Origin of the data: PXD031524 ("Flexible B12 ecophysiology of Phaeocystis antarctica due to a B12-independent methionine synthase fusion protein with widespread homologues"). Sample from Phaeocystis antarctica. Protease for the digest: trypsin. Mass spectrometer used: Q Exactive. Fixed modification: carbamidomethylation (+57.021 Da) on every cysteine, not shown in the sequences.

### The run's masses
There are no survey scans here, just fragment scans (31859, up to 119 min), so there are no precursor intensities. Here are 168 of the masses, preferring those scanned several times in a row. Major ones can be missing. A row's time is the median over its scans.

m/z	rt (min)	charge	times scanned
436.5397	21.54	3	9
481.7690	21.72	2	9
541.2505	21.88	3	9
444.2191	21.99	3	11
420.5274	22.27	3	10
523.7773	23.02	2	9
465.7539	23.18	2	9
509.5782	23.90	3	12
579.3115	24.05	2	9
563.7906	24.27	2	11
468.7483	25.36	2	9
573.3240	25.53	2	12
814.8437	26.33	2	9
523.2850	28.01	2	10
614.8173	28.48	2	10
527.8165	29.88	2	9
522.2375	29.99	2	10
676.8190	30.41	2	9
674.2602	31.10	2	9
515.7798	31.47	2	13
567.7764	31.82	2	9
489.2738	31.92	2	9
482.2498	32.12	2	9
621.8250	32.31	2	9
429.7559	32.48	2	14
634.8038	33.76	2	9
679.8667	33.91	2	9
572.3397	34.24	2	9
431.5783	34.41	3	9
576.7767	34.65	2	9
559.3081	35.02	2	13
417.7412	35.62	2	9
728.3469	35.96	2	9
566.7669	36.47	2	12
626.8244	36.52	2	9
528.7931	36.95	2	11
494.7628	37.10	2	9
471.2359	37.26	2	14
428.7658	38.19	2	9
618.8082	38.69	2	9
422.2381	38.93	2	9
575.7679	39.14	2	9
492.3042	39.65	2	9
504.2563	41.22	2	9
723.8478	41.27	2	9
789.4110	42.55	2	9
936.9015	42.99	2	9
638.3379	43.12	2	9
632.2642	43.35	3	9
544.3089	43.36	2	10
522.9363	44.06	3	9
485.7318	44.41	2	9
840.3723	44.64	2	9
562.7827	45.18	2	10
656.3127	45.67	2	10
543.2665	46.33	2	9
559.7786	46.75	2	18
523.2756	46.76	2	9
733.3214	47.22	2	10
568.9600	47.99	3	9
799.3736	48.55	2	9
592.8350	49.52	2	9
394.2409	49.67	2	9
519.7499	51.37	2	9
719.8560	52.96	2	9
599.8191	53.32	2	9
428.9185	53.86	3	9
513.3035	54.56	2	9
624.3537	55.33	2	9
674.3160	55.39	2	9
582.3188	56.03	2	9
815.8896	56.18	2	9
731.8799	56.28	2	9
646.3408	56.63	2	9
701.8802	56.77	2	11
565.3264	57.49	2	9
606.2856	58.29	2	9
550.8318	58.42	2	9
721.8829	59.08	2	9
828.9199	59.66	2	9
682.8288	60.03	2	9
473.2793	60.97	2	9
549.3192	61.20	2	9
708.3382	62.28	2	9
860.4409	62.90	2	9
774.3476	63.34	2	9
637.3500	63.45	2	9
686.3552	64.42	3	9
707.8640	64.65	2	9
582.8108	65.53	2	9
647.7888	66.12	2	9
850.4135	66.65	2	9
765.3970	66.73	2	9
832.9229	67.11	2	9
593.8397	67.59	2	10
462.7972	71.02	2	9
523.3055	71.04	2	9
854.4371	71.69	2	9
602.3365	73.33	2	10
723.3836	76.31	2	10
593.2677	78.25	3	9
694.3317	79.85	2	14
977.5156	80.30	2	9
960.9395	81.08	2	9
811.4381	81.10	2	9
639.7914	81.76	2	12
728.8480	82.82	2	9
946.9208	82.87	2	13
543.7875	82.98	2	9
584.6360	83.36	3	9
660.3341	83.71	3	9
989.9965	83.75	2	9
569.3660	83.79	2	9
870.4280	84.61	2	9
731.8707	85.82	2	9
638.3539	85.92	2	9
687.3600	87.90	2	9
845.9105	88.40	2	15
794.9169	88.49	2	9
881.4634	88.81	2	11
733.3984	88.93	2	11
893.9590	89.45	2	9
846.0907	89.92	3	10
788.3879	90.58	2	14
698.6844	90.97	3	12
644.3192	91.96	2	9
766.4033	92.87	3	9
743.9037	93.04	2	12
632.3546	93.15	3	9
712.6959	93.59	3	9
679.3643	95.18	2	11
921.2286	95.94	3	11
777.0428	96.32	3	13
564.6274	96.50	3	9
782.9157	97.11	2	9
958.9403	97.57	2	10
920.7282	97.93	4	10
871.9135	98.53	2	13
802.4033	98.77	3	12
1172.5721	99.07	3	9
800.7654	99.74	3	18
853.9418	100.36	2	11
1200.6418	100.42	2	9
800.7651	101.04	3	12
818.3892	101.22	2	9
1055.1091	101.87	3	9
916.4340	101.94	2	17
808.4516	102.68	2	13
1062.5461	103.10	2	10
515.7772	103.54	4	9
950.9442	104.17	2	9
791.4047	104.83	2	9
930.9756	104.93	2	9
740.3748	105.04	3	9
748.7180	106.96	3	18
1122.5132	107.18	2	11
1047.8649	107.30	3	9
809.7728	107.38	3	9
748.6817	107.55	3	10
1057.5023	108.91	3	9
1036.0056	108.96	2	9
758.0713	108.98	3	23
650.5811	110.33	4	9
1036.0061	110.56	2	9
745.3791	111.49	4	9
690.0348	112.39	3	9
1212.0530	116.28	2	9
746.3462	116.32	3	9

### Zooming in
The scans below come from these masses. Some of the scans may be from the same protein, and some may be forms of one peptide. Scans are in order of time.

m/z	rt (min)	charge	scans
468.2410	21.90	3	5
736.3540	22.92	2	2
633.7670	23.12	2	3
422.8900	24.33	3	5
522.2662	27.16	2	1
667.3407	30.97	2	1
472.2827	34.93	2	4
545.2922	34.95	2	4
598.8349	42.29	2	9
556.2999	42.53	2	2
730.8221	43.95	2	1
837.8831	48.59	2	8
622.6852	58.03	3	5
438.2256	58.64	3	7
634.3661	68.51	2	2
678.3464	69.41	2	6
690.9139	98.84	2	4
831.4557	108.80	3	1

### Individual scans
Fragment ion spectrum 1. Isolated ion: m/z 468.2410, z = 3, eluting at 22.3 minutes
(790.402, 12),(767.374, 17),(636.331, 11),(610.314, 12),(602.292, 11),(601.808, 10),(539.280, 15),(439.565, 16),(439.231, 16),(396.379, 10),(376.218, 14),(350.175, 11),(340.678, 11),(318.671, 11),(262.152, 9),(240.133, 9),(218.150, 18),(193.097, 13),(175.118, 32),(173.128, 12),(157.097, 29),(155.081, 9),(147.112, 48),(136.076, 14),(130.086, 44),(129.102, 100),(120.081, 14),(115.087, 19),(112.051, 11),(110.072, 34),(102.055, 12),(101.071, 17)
Top hit: SPQRPSNPYGTAK - 90%
Protein: NAD(P)-binding domain-containing protein (PANT1444_LOCUS4143, A0A7S0E5F8)
Peak labels: 147.112 y1, 218.150 y2, 376.218 y4, 539.280 y5, 636.331 y6, 318.671 y6^2, 439.231 y12^3, 767.374 b7, 129.102 y1-18, 130.086 y1-17, 157.097 a2, 101.071 Imm-Q, 136.076 Imm-Y, 439.565 y12^3 iso1

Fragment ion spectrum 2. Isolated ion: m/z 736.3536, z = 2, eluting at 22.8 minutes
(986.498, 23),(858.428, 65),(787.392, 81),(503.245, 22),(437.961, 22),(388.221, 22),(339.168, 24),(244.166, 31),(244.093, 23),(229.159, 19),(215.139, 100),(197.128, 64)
Top hit: EINEQAGQVDGSPK - 90%
Protein: Peptidyl-prolyl cis-trans isomerase (PANT1444_LOCUS1708, A0A7S0E089)
Peak labels: 244.166 y2, 388.221 y4, 503.245 y5, 787.392 y8, 858.428 y9, 986.498 y10, 339.168 b3-18, 215.139 a2, 244.093 internal-NE

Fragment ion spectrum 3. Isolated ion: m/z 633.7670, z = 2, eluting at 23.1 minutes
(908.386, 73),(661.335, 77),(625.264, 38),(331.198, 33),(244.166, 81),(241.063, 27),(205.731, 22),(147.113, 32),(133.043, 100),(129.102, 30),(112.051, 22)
Top hit: CPTSCGLCSPK - 99%
Protein: ShKT domain-containing protein (PANT1444_LOCUS8995, A0A7S0EJK6)
Peak labels: 147.113 y1, 244.166 y2, 331.198 y3, 661.335 y6, 129.102 y1-18, 133.043 a1

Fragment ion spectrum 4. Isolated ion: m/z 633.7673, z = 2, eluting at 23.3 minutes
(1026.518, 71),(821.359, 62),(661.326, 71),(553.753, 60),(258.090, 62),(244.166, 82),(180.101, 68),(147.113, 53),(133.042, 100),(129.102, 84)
Same precursor as scan 3 and at about the same time. Recurring here: scan 3's y1, y2 and y6.
Top hit: CPTSCGLCSPK - 99%
Protein: ShKT domain-containing protein (PANT1444_LOCUS8995, A0A7S0EJK6)
Peak labels: 147.113 y1, 244.166 y2, 661.326 y6, 821.359 y7, 553.753 y10^2, 258.090 b2, 129.102 y1-18, 133.042 a1

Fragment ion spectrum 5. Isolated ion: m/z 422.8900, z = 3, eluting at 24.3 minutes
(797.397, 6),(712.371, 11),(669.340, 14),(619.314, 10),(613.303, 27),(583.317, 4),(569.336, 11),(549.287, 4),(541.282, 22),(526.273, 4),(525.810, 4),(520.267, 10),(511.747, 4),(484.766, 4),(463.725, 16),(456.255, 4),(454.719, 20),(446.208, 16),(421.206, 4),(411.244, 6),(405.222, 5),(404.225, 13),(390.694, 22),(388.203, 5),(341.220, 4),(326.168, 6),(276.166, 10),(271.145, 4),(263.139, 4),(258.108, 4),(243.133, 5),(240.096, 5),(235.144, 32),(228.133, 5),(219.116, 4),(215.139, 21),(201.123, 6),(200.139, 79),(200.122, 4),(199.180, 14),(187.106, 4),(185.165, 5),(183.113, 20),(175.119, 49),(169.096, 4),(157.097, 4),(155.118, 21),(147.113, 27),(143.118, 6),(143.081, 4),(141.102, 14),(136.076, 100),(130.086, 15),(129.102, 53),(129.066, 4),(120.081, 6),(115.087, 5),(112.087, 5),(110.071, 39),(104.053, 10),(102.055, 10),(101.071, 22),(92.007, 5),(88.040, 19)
Top hit: NILEQQHQTR - 99%
Protein: Polyadenylate-binding protein (PANT1444_LOCUS11531, A0A7S0ETD6)
Peak labels: 175.119 y1, 276.166 y2, 404.225 y3, 541.282 y4, 271.145 y4^2, 669.340 y5, 797.397 y6, 463.725 y7^2, 520.267 y8^2, 228.133 b2, 341.220 b3, 326.168 y5-18^2, 390.694 y6-17^2, 454.719 y7-18^2, 200.139 a2, 101.071 Imm-Q, 102.055 Imm-E, 110.071 Imm-H, 112.087 Imm-R-17

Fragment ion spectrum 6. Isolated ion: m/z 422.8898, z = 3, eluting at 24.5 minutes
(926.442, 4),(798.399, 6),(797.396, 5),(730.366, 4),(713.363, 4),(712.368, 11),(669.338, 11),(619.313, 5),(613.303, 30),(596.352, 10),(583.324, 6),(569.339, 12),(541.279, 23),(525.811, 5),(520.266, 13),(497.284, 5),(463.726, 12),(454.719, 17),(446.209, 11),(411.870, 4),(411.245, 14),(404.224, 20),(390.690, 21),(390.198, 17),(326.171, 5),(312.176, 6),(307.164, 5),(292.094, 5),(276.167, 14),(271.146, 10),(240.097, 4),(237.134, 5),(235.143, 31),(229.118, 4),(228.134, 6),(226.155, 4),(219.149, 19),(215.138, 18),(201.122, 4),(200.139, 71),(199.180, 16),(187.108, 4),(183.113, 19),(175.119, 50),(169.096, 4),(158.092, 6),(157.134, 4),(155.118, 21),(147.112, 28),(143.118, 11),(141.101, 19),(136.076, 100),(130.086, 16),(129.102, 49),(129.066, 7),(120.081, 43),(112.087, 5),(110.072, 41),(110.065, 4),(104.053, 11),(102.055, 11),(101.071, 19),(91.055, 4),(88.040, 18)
Same precursor as scan 5 and at about the same time. Recurring here: that scan's y2, y3, y4, y4^2, y5, y6, y7^2 and y8^2.
Top hit: NILEQQHQTR - 99%
Protein: Polyadenylate-binding protein (PANT1444_LOCUS11531, A0A7S0ETD6)
Peak labels: 175.119 y1, 276.167 y2, 404.224 y3, 541.279 y4, 271.146 y4^2, 669.338 y5, 797.396 y6, 926.442 y7, 463.726 y7^2, 520.266 y8^2, 228.134 b2, 158.092 y1-17, 326.171 y5-18^2, 390.198 y6-18^2, 390.690 y6-17^2, 454.719 y7-18^2, 200.139 a2, 101.071 Imm-Q, 102.055 Imm-E, 110.072 Imm-H, 112.087 Imm-R-17

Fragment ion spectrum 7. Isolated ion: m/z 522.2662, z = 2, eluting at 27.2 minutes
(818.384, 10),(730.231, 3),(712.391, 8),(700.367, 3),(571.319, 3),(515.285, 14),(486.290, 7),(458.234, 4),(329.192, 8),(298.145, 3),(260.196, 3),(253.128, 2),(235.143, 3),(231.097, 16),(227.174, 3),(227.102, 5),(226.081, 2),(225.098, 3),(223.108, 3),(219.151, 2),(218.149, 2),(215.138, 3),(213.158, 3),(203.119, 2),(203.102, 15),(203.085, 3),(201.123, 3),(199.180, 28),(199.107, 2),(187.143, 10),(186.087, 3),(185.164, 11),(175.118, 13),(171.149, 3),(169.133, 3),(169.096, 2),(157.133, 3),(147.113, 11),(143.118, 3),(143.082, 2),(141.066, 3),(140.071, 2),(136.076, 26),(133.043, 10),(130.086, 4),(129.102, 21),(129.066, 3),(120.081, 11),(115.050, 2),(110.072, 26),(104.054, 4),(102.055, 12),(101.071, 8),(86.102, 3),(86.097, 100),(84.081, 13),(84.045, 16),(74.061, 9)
Top hit: TETPEPELK - 99%
Protein: Gfo/Idh/MocA-like oxidoreductase N-terminal domain-containing protein (PANT1444_LOCUS13908, A0A7S0EXZ3)
Peak labels: 147.113 y1, 260.196 y2, 486.290 y4, 712.391 y6, 231.097 b2, 129.102 y1-18, 130.086 y1-17, 74.061 a1, 203.102 a2, 84.045 Imm-E-18, 84.081 Imm-K-17, 86.097 Imm-L/I, 102.055 Imm-E

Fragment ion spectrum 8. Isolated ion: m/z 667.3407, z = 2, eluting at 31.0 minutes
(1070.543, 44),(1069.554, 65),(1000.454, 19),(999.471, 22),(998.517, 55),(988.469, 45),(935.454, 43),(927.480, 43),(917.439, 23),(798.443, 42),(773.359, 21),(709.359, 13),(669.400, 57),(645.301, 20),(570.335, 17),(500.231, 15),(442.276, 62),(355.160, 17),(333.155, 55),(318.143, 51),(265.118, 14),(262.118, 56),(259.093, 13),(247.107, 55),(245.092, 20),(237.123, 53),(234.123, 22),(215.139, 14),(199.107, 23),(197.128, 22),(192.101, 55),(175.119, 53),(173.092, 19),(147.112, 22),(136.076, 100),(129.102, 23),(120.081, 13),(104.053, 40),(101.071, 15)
Top hit: YTAAEEVQPVAR - 99%
Protein: Uncharacterized protein (PANT1444_LOCUS6702, A0A7S0HH17)
Peak labels: 175.119 y1, 442.276 y4, 570.335 y5, 669.400 y6, 798.443 y7, 927.480 y8, 998.517 y9, 1069.554 y10, 265.118 b2, 247.107 b2-18, 318.143 b3-18, 237.123 a2, 173.092 internal-TA, 197.128 internal-PV, 259.093 internal-EE, 101.071 Imm-Q, 136.076 Imm-Y

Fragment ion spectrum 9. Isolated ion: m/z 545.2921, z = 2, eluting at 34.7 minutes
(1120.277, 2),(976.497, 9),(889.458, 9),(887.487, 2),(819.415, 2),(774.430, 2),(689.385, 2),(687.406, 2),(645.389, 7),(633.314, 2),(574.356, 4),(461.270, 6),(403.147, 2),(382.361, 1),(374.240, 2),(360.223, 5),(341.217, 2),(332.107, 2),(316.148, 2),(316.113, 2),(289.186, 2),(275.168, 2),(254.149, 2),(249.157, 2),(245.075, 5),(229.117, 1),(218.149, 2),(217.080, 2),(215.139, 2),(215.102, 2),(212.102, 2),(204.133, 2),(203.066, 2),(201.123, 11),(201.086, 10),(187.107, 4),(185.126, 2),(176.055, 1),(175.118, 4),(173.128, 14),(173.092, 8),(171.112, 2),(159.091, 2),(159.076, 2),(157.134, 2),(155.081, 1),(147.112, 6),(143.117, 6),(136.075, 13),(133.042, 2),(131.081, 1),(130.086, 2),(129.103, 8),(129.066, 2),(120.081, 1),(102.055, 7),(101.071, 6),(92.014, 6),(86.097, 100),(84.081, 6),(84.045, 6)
Top hit: ISDEALTAAAK - 99%
Protein: Clp protease ATP binding subunit (clpC, G9FI96)
Peak labels: 147.112 y1, 218.149 y2, 289.186 y3, 360.223 y4, 461.270 y5, 574.356 y6, 645.389 y7, 774.430 y8, 889.458 y9, 976.497 y10, 201.123 b2, 316.148 b3, 129.103 y1-18, 130.086 y1-17, 173.128 a2, 155.081 internal-TA-18, 157.134 internal-AL-28, 173.092 internal-TA, 185.126 internal-AL, 201.086 internal-EA, 203.066 internal-SD, 215.139 internal-LT, 217.080 internal-DE-28, 245.075 internal-DE, 316.113 internal-DEA, 332.107 internal-SDE, 403.147 internal-SDEA, 84.045 Imm-E-18, 84.081 Imm-K-17, 86.097 Imm-L/I, 102.055 Imm-E

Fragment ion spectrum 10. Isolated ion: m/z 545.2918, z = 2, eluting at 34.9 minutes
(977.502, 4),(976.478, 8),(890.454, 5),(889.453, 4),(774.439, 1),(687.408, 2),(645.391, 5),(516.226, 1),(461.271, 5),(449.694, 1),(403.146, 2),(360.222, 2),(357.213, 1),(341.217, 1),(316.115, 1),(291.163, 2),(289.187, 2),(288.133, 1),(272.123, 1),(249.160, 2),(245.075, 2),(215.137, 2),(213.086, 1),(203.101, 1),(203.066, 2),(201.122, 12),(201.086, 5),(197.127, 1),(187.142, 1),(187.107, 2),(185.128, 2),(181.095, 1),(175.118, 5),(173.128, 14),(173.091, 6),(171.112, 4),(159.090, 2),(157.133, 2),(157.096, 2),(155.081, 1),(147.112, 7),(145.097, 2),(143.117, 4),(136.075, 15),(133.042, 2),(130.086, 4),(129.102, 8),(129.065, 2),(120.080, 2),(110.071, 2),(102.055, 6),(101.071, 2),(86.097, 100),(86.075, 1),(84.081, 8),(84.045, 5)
The same precursor as scan 9 and at about the same time. Shared peaks include scan 9's y1, y3, y4, y5, y7, y8, y9 and y10.
Top hit: ISDEALTAAAK - 99%
Protein: Clp protease ATP binding subunit (clpC, G9FI96)
Peak labels: 147.112 y1, 289.187 y3, 360.222 y4, 461.271 y5, 645.391 y7, 774.439 y8, 889.453 y9, 976.478 y10, 201.122 b2, 516.226 b5, 129.102 y1-18, 130.086 y1-17, 173.128 a2, 145.097 internal-TA-28, 155.081 internal-TA-18, 157.133 internal-AL-28, 173.091 internal-TA, 185.128 internal-AL, 187.142 internal-LT-28, 197.127 internal-LT-18, 201.086 internal-EA, 203.066 internal-SD, 215.137 internal-LT, 245.075 internal-DE, 316.115 internal-DEA, 357.213 internal-ALTA, 403.146 internal-SDEA, 84.045 Imm-E-18, 84.081 Imm-K-17, 86.097 Imm-L/I, 102.055 Imm-E

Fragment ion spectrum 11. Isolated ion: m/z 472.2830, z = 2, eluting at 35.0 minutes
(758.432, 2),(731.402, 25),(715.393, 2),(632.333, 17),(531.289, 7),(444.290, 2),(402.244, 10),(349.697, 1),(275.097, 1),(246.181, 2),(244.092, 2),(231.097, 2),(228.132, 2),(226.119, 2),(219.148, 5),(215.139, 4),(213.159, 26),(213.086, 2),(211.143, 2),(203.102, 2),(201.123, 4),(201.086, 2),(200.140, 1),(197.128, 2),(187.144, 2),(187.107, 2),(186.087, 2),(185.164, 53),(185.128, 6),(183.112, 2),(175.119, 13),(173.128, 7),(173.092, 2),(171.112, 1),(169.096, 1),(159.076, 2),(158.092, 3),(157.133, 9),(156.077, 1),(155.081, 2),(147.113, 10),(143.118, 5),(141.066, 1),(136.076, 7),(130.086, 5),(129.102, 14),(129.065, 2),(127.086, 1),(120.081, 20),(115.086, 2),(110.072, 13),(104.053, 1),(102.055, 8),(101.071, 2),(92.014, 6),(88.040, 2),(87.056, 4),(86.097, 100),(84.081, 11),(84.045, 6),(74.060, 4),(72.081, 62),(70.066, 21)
Top hit: no reliable match

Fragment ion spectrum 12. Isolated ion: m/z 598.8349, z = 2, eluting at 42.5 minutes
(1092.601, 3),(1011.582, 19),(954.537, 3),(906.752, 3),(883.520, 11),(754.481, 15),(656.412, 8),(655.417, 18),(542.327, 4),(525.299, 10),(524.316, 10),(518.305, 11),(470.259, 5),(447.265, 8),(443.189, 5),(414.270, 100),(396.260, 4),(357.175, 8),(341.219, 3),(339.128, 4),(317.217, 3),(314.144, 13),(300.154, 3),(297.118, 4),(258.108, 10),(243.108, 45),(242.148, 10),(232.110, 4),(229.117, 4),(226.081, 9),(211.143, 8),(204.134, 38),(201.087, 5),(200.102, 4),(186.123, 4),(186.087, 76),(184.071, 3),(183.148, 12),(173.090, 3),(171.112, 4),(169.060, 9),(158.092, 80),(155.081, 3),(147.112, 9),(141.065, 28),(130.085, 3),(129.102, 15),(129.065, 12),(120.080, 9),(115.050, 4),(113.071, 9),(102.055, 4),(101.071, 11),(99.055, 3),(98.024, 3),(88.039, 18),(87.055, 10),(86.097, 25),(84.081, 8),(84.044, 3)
Top hit: NAKRHWSLGK - 90%
Protein: Uncharacterized protein (PANT1444_LOCUS5180, A0A7S0HEY9)
Peak labels: 147.112 y1, 204.134 y2, 317.217 y3, 1011.582 y8, 186.087 b2, 129.102 y1-18, 130.085 y1-17, 186.123 y2-18, 169.060 b2-17, 87.055 a1, 158.092 a2, 84.081 Imm-K-17, 86.097 Imm-L/I

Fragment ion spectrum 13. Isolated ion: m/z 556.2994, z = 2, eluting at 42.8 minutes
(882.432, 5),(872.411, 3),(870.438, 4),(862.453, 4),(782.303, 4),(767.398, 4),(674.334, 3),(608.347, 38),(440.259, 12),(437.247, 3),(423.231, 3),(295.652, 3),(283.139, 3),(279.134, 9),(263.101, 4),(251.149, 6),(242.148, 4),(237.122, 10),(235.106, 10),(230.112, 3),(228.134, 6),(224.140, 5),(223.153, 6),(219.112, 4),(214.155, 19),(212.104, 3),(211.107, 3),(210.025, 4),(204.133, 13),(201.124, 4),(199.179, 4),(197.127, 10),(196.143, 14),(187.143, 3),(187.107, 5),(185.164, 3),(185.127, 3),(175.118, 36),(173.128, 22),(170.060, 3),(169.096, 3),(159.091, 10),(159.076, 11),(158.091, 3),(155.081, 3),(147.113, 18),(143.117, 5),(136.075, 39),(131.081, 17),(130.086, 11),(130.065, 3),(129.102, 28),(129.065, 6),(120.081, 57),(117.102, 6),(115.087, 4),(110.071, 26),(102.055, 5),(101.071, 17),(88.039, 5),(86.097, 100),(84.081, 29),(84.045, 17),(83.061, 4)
Top hit: QIFDPAPPAR - 90%
Protein: RNA helicase (PANT1444_LOCUS8808, A0A7S0EJ64)
Peak labels: 175.118 y1, 440.259 y4, 608.347 y6, 870.438 y8, 242.148 b2, 158.091 y1-17, 423.231 y4-17, 224.140 b2-18, 101.071 a1, 214.155 a2, 169.096 internal-PA, 235.106 internal-FD-28, 263.101 internal-FD, 84.045 Imm-Q-17, 86.097 Imm-L/I, 88.039 Imm-D, 120.081 Imm-F

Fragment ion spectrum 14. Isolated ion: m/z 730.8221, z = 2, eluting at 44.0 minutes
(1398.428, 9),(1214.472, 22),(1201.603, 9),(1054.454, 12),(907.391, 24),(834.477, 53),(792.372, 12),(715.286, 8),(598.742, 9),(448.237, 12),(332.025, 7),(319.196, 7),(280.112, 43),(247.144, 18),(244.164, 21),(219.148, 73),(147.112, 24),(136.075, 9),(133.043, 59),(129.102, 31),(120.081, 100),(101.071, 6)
Top hit: FVCFDSQEEATK - 99%
Protein: Polyadenylate-binding protein (PANT1444_LOCUS11531, A0A7S0ETD6)
Peak labels: 147.112 y1, 319.196 y3, 448.237 y4, 792.372 y7, 907.391 y8, 1054.454 y9, 1214.472 y10, 247.144 b2, 129.102 y1-18, 598.742 y10-18^2, 219.148 a2, 101.071 Imm-Q, 120.081 Imm-F, 133.043 Imm-C(cam)

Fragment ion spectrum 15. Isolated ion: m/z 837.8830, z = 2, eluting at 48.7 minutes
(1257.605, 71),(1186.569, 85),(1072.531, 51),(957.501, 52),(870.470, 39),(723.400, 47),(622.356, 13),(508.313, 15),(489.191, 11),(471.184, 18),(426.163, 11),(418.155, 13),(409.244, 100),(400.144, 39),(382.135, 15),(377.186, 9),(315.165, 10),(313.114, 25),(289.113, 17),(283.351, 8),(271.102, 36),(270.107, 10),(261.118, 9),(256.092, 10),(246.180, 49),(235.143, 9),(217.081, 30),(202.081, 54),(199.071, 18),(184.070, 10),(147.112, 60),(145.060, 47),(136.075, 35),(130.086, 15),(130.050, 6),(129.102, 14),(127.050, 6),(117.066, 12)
Top hit: SGGSEANDSFTNVYVK - 99%
Protein: Polyadenylate-binding protein (PANT1444_LOCUS11531, A0A7S0ETD6)
Peak labels: 147.112 y1, 246.180 y2, 409.244 y3, 508.313 y4, 622.356 y5, 723.400 y6, 870.470 y7, 957.501 y8, 1072.531 y9, 1186.569 y10, 1257.605 y11, 145.060 b2, 202.081 b3, 289.113 b4, 418.155 b5, 489.191 b6, 129.102 y1-18, 130.086 y1-17, 127.050 b2-18, 184.070 b3-18, 271.102 b4-18, 400.144 b5-18, 471.184 b6-18, 117.066 a2, 261.118 a4, 199.071 internal-SE-18, 217.081 internal-SE, 315.165 internal-TNV, 136.075 Imm-Y

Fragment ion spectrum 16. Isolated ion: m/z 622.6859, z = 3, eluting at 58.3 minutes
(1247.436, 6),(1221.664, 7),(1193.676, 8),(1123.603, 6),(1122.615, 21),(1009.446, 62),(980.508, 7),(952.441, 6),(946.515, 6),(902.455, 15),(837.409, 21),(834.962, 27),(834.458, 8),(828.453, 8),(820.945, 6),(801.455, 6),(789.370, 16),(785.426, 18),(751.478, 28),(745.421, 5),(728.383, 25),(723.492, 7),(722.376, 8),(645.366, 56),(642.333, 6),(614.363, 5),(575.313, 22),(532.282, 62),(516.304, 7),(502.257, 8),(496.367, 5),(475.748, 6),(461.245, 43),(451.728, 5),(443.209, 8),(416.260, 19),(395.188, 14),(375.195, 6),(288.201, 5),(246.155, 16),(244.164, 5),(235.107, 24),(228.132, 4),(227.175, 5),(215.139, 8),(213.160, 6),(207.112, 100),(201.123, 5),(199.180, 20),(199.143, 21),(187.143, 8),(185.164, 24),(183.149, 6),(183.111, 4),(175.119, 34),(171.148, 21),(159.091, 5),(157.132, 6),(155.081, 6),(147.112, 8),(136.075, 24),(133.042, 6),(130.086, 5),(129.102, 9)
Top hit: LILRPSAPGCGVIAGGATR - 99%
Protein: Small ribosomal subunit protein uS5c (rps5, G9FI76)
Peak labels: 175.119 y1, 461.245 y5, 532.282 y6, 645.366 y7, 801.455 y9, 227.175 b2, 751.478 b7, 1122.615 b11, 1221.664 b12, 288.201 b5-18^2, 416.260 b8-17^2, 199.180 a2, 1193.676 a12, 133.042 Imm-C(cam)

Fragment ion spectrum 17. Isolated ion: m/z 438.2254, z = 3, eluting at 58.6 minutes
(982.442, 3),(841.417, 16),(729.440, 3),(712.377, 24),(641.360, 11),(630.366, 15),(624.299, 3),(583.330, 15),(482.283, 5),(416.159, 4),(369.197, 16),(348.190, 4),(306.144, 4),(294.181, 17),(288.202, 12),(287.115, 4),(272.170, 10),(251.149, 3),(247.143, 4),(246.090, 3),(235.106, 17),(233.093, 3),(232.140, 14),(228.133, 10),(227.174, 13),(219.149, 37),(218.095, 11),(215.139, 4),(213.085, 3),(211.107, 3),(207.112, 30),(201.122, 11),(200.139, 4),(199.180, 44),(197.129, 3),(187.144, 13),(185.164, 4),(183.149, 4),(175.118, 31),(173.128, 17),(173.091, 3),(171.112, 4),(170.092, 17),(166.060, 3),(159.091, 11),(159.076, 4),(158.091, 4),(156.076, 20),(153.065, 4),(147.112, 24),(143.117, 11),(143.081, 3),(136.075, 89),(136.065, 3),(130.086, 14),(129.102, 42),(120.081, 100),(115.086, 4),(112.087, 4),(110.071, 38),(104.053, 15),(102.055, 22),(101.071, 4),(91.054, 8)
Top hit: LLNMEETLHGR - 99%
Protein: Clp protease ATP binding subunit (clpC, G9FI96)
Peak labels: 175.118 y1, 232.140 y2, 369.197 y3, 482.283 y4, 583.330 y5, 712.377 y6, 841.417 y7, 227.174 b2, 158.091 y1-17, 199.180 a2, 102.055 Imm-E, 104.053 Imm-M, 110.071 Imm-H, 112.087 Imm-R-17

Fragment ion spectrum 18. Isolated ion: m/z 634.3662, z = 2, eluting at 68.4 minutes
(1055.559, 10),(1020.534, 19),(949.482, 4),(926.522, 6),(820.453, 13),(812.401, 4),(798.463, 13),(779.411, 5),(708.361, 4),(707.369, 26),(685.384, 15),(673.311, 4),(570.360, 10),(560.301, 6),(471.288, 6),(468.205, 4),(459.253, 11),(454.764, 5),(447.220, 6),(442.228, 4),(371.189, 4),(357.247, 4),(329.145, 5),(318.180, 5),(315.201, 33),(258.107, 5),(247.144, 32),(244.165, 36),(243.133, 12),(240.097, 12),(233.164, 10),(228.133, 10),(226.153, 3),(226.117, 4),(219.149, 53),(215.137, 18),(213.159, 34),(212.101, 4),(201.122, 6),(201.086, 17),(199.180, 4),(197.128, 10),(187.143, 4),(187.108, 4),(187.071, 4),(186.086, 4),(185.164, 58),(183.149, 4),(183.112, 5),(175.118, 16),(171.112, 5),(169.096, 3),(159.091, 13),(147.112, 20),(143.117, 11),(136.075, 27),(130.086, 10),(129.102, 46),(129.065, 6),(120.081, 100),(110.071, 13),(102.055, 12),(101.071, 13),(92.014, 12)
Top hit: VLEQLDVNLPK - 99%
Protein: Clp protease ATP binding subunit (clpC, G9FI96)
Peak labels: 147.112 y1, 244.165 y2, 357.247 y3, 471.288 y4, 570.360 y5, 685.384 y6, 798.463 y7, 926.522 y8, 1055.559 y9, 213.159 b2, 129.102 y1-18, 130.086 y1-17, 226.153 y2-18, 454.764 y8-18^2, 779.411 b7-18, 185.164 a2, 329.145 internal-DVN, 371.189 internal-LEQ, 442.228 internal-LDVN, 101.071 Imm-Q, 102.055 Imm-E

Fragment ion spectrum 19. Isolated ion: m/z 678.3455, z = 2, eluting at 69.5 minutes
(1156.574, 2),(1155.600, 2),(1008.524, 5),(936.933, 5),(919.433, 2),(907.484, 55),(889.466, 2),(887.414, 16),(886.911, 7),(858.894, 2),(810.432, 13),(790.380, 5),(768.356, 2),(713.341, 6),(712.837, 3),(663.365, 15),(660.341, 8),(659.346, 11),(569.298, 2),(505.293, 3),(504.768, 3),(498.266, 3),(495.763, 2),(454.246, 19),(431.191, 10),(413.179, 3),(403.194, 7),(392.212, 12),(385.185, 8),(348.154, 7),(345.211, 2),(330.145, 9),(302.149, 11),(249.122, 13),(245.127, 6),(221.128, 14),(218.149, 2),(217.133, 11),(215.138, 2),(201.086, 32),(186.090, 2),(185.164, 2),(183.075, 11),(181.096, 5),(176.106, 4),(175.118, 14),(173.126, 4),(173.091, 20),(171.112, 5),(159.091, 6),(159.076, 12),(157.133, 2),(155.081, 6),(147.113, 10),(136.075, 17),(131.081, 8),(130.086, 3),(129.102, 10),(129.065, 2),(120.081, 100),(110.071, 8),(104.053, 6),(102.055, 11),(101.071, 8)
Top hit: EAFTPFGTISSAK - 99%
Protein: Polyadenylate-binding protein (PANT1444_LOCUS11531, A0A7S0ETD6)
Peak labels: 147.113 y1, 218.149 y2, 392.212 y4, 505.293 y5, 663.365 y7, 810.432 y8, 907.484 y9, 454.246 y9^2, 1008.524 y10, 504.768 y10^2, 1155.600 y11, 201.086 b2, 348.154 b3, 129.102 y1-18, 130.086 y1-17, 889.466 y9-18, 495.763 y10-18^2, 569.298 y11-18^2, 183.075 b2-18, 330.145 b3-18, 431.191 b4-18, 102.055 a1, 173.091 a2, 131.081 internal-GT-28, 159.076 internal-GT, 215.138 internal-TI, 217.133 internal-PF-28, 221.128 internal-FT-28, 245.127 internal-PF, 249.122 internal-FT, 302.149 internal-PFG, 403.194 internal-TPFG, 120.081 Imm-F

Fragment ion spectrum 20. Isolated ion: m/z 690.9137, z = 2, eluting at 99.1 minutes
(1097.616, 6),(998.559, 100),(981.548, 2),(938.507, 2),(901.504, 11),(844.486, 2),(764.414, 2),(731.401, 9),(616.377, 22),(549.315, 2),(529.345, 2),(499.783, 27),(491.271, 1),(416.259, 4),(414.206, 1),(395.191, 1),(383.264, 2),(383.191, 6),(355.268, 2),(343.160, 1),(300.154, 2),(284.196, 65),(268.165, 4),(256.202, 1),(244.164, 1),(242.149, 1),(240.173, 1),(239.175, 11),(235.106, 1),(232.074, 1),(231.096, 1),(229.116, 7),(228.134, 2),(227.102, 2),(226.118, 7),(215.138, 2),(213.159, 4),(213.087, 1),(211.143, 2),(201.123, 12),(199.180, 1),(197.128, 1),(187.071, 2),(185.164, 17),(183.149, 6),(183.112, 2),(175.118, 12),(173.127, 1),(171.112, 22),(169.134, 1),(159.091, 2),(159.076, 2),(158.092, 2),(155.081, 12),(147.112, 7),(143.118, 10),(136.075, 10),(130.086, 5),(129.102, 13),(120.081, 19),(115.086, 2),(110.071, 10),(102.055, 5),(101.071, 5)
Top hit: no confident match

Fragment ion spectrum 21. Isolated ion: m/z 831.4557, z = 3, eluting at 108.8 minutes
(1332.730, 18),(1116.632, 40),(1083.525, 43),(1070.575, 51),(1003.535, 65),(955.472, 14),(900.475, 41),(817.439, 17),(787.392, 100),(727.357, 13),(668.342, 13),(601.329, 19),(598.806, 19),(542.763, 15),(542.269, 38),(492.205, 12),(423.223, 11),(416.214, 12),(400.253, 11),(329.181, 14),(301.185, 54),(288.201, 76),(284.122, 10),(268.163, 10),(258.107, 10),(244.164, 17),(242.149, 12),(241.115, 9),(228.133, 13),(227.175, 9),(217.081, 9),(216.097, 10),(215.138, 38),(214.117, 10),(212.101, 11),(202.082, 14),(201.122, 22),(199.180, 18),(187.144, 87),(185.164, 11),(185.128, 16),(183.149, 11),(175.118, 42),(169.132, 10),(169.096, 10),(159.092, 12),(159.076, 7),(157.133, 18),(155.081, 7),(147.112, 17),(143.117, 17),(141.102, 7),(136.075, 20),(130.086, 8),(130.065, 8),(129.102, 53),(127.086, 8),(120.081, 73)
Top hit: LGHNFVGTEQILLGLIGEGSGVGPK - 99%
Protein: Clp protease ATP binding subunit (clpC, G9FI96)
Peak labels: 147.112 y1, 244.164 y2, 301.185 y3, 400.253 y4, 601.329 y7, 787.392 y9, 900.475 y10, 1070.575 y12, 668.342 b6, 955.472 b9, 1083.525 b10, 542.269 b10^2, 598.806 b11^2, 129.102 y1-18, 130.086 y1-17, 143.117 a2, 202.082 internal-GSG, 214.117 internal-GVG, 120.081 Imm-F

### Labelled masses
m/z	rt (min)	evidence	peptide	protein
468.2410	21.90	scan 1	SPQRPSNPYGTAK	NAD(P)-binding domain-containing protein (A0A7S0E5F8)
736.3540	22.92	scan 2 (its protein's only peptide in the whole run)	EINEQAGQVDGSPK	Peptidyl-prolyl cis-trans isomerase (A0A7S0E089) (rests on one peptide)
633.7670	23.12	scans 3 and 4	CPTSCGLCSPK	ShKT domain-containing protein (A0A7S0EJK6)
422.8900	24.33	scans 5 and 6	NILEQQHQTR	Polyadenylate-binding protein (A0A7S0ETD6)
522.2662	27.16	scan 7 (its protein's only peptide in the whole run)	TETPEPELK	Gfo/Idh/MocA-like oxidoreductase N-terminal domain-containing protein (A0A7S0EXZ3) (rests on one peptide)
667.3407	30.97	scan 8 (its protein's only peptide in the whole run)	YTAAEEVQPVAR	Uncharacterized protein (A0A7S0HH17) (rests on one peptide)
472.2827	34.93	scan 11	not assigned	-
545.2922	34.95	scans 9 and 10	ISDEALTAAAK	clpC
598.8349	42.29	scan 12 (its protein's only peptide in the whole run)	NAKRHWSLGK	Uncharacterized protein (A0A7S0HEY9) (rests on one peptide)
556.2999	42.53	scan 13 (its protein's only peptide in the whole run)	QIFDPAPPAR	RNA helicase (A0A7S0EJ64) (rests on one peptide)
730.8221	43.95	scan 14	FVCFDSQEEATK	Polyadenylate-binding protein (A0A7S0ETD6)
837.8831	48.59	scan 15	SGGSEANDSFTNVYVK	Polyadenylate-binding protein (A0A7S0ETD6)
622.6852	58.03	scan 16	LILRPSAPGCGVIAGGATR	rps5
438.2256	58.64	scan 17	LLNMEETLHGR	clpC
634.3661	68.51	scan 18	VLEQLDVNLPK	clpC
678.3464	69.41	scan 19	EAFTPFGTISSAK	Polyadenylate-binding protein (A0A7S0ETD6)
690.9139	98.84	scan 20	not assigned	-
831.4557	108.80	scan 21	LGHNFVGTEQILLGLIGEGSGVGPK	clpC

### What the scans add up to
- Scans 5, 6, 14, 15 and 19: 4 peptides of Polyadenylate-binding protein (PANT1444_LOCUS11531, A0A7S0ETD6). These scans cover residues 125-140, 256-268, 282-293 and 321-330 of its 572 residues.
- Scans 9, 10, 17, 18 and 21: 4 peptides of Clp protease ATP binding subunit (clpC, G9FI96). These scans cover residues 23-47, 123-133, 365-375 and 505-515 of its 830 residues.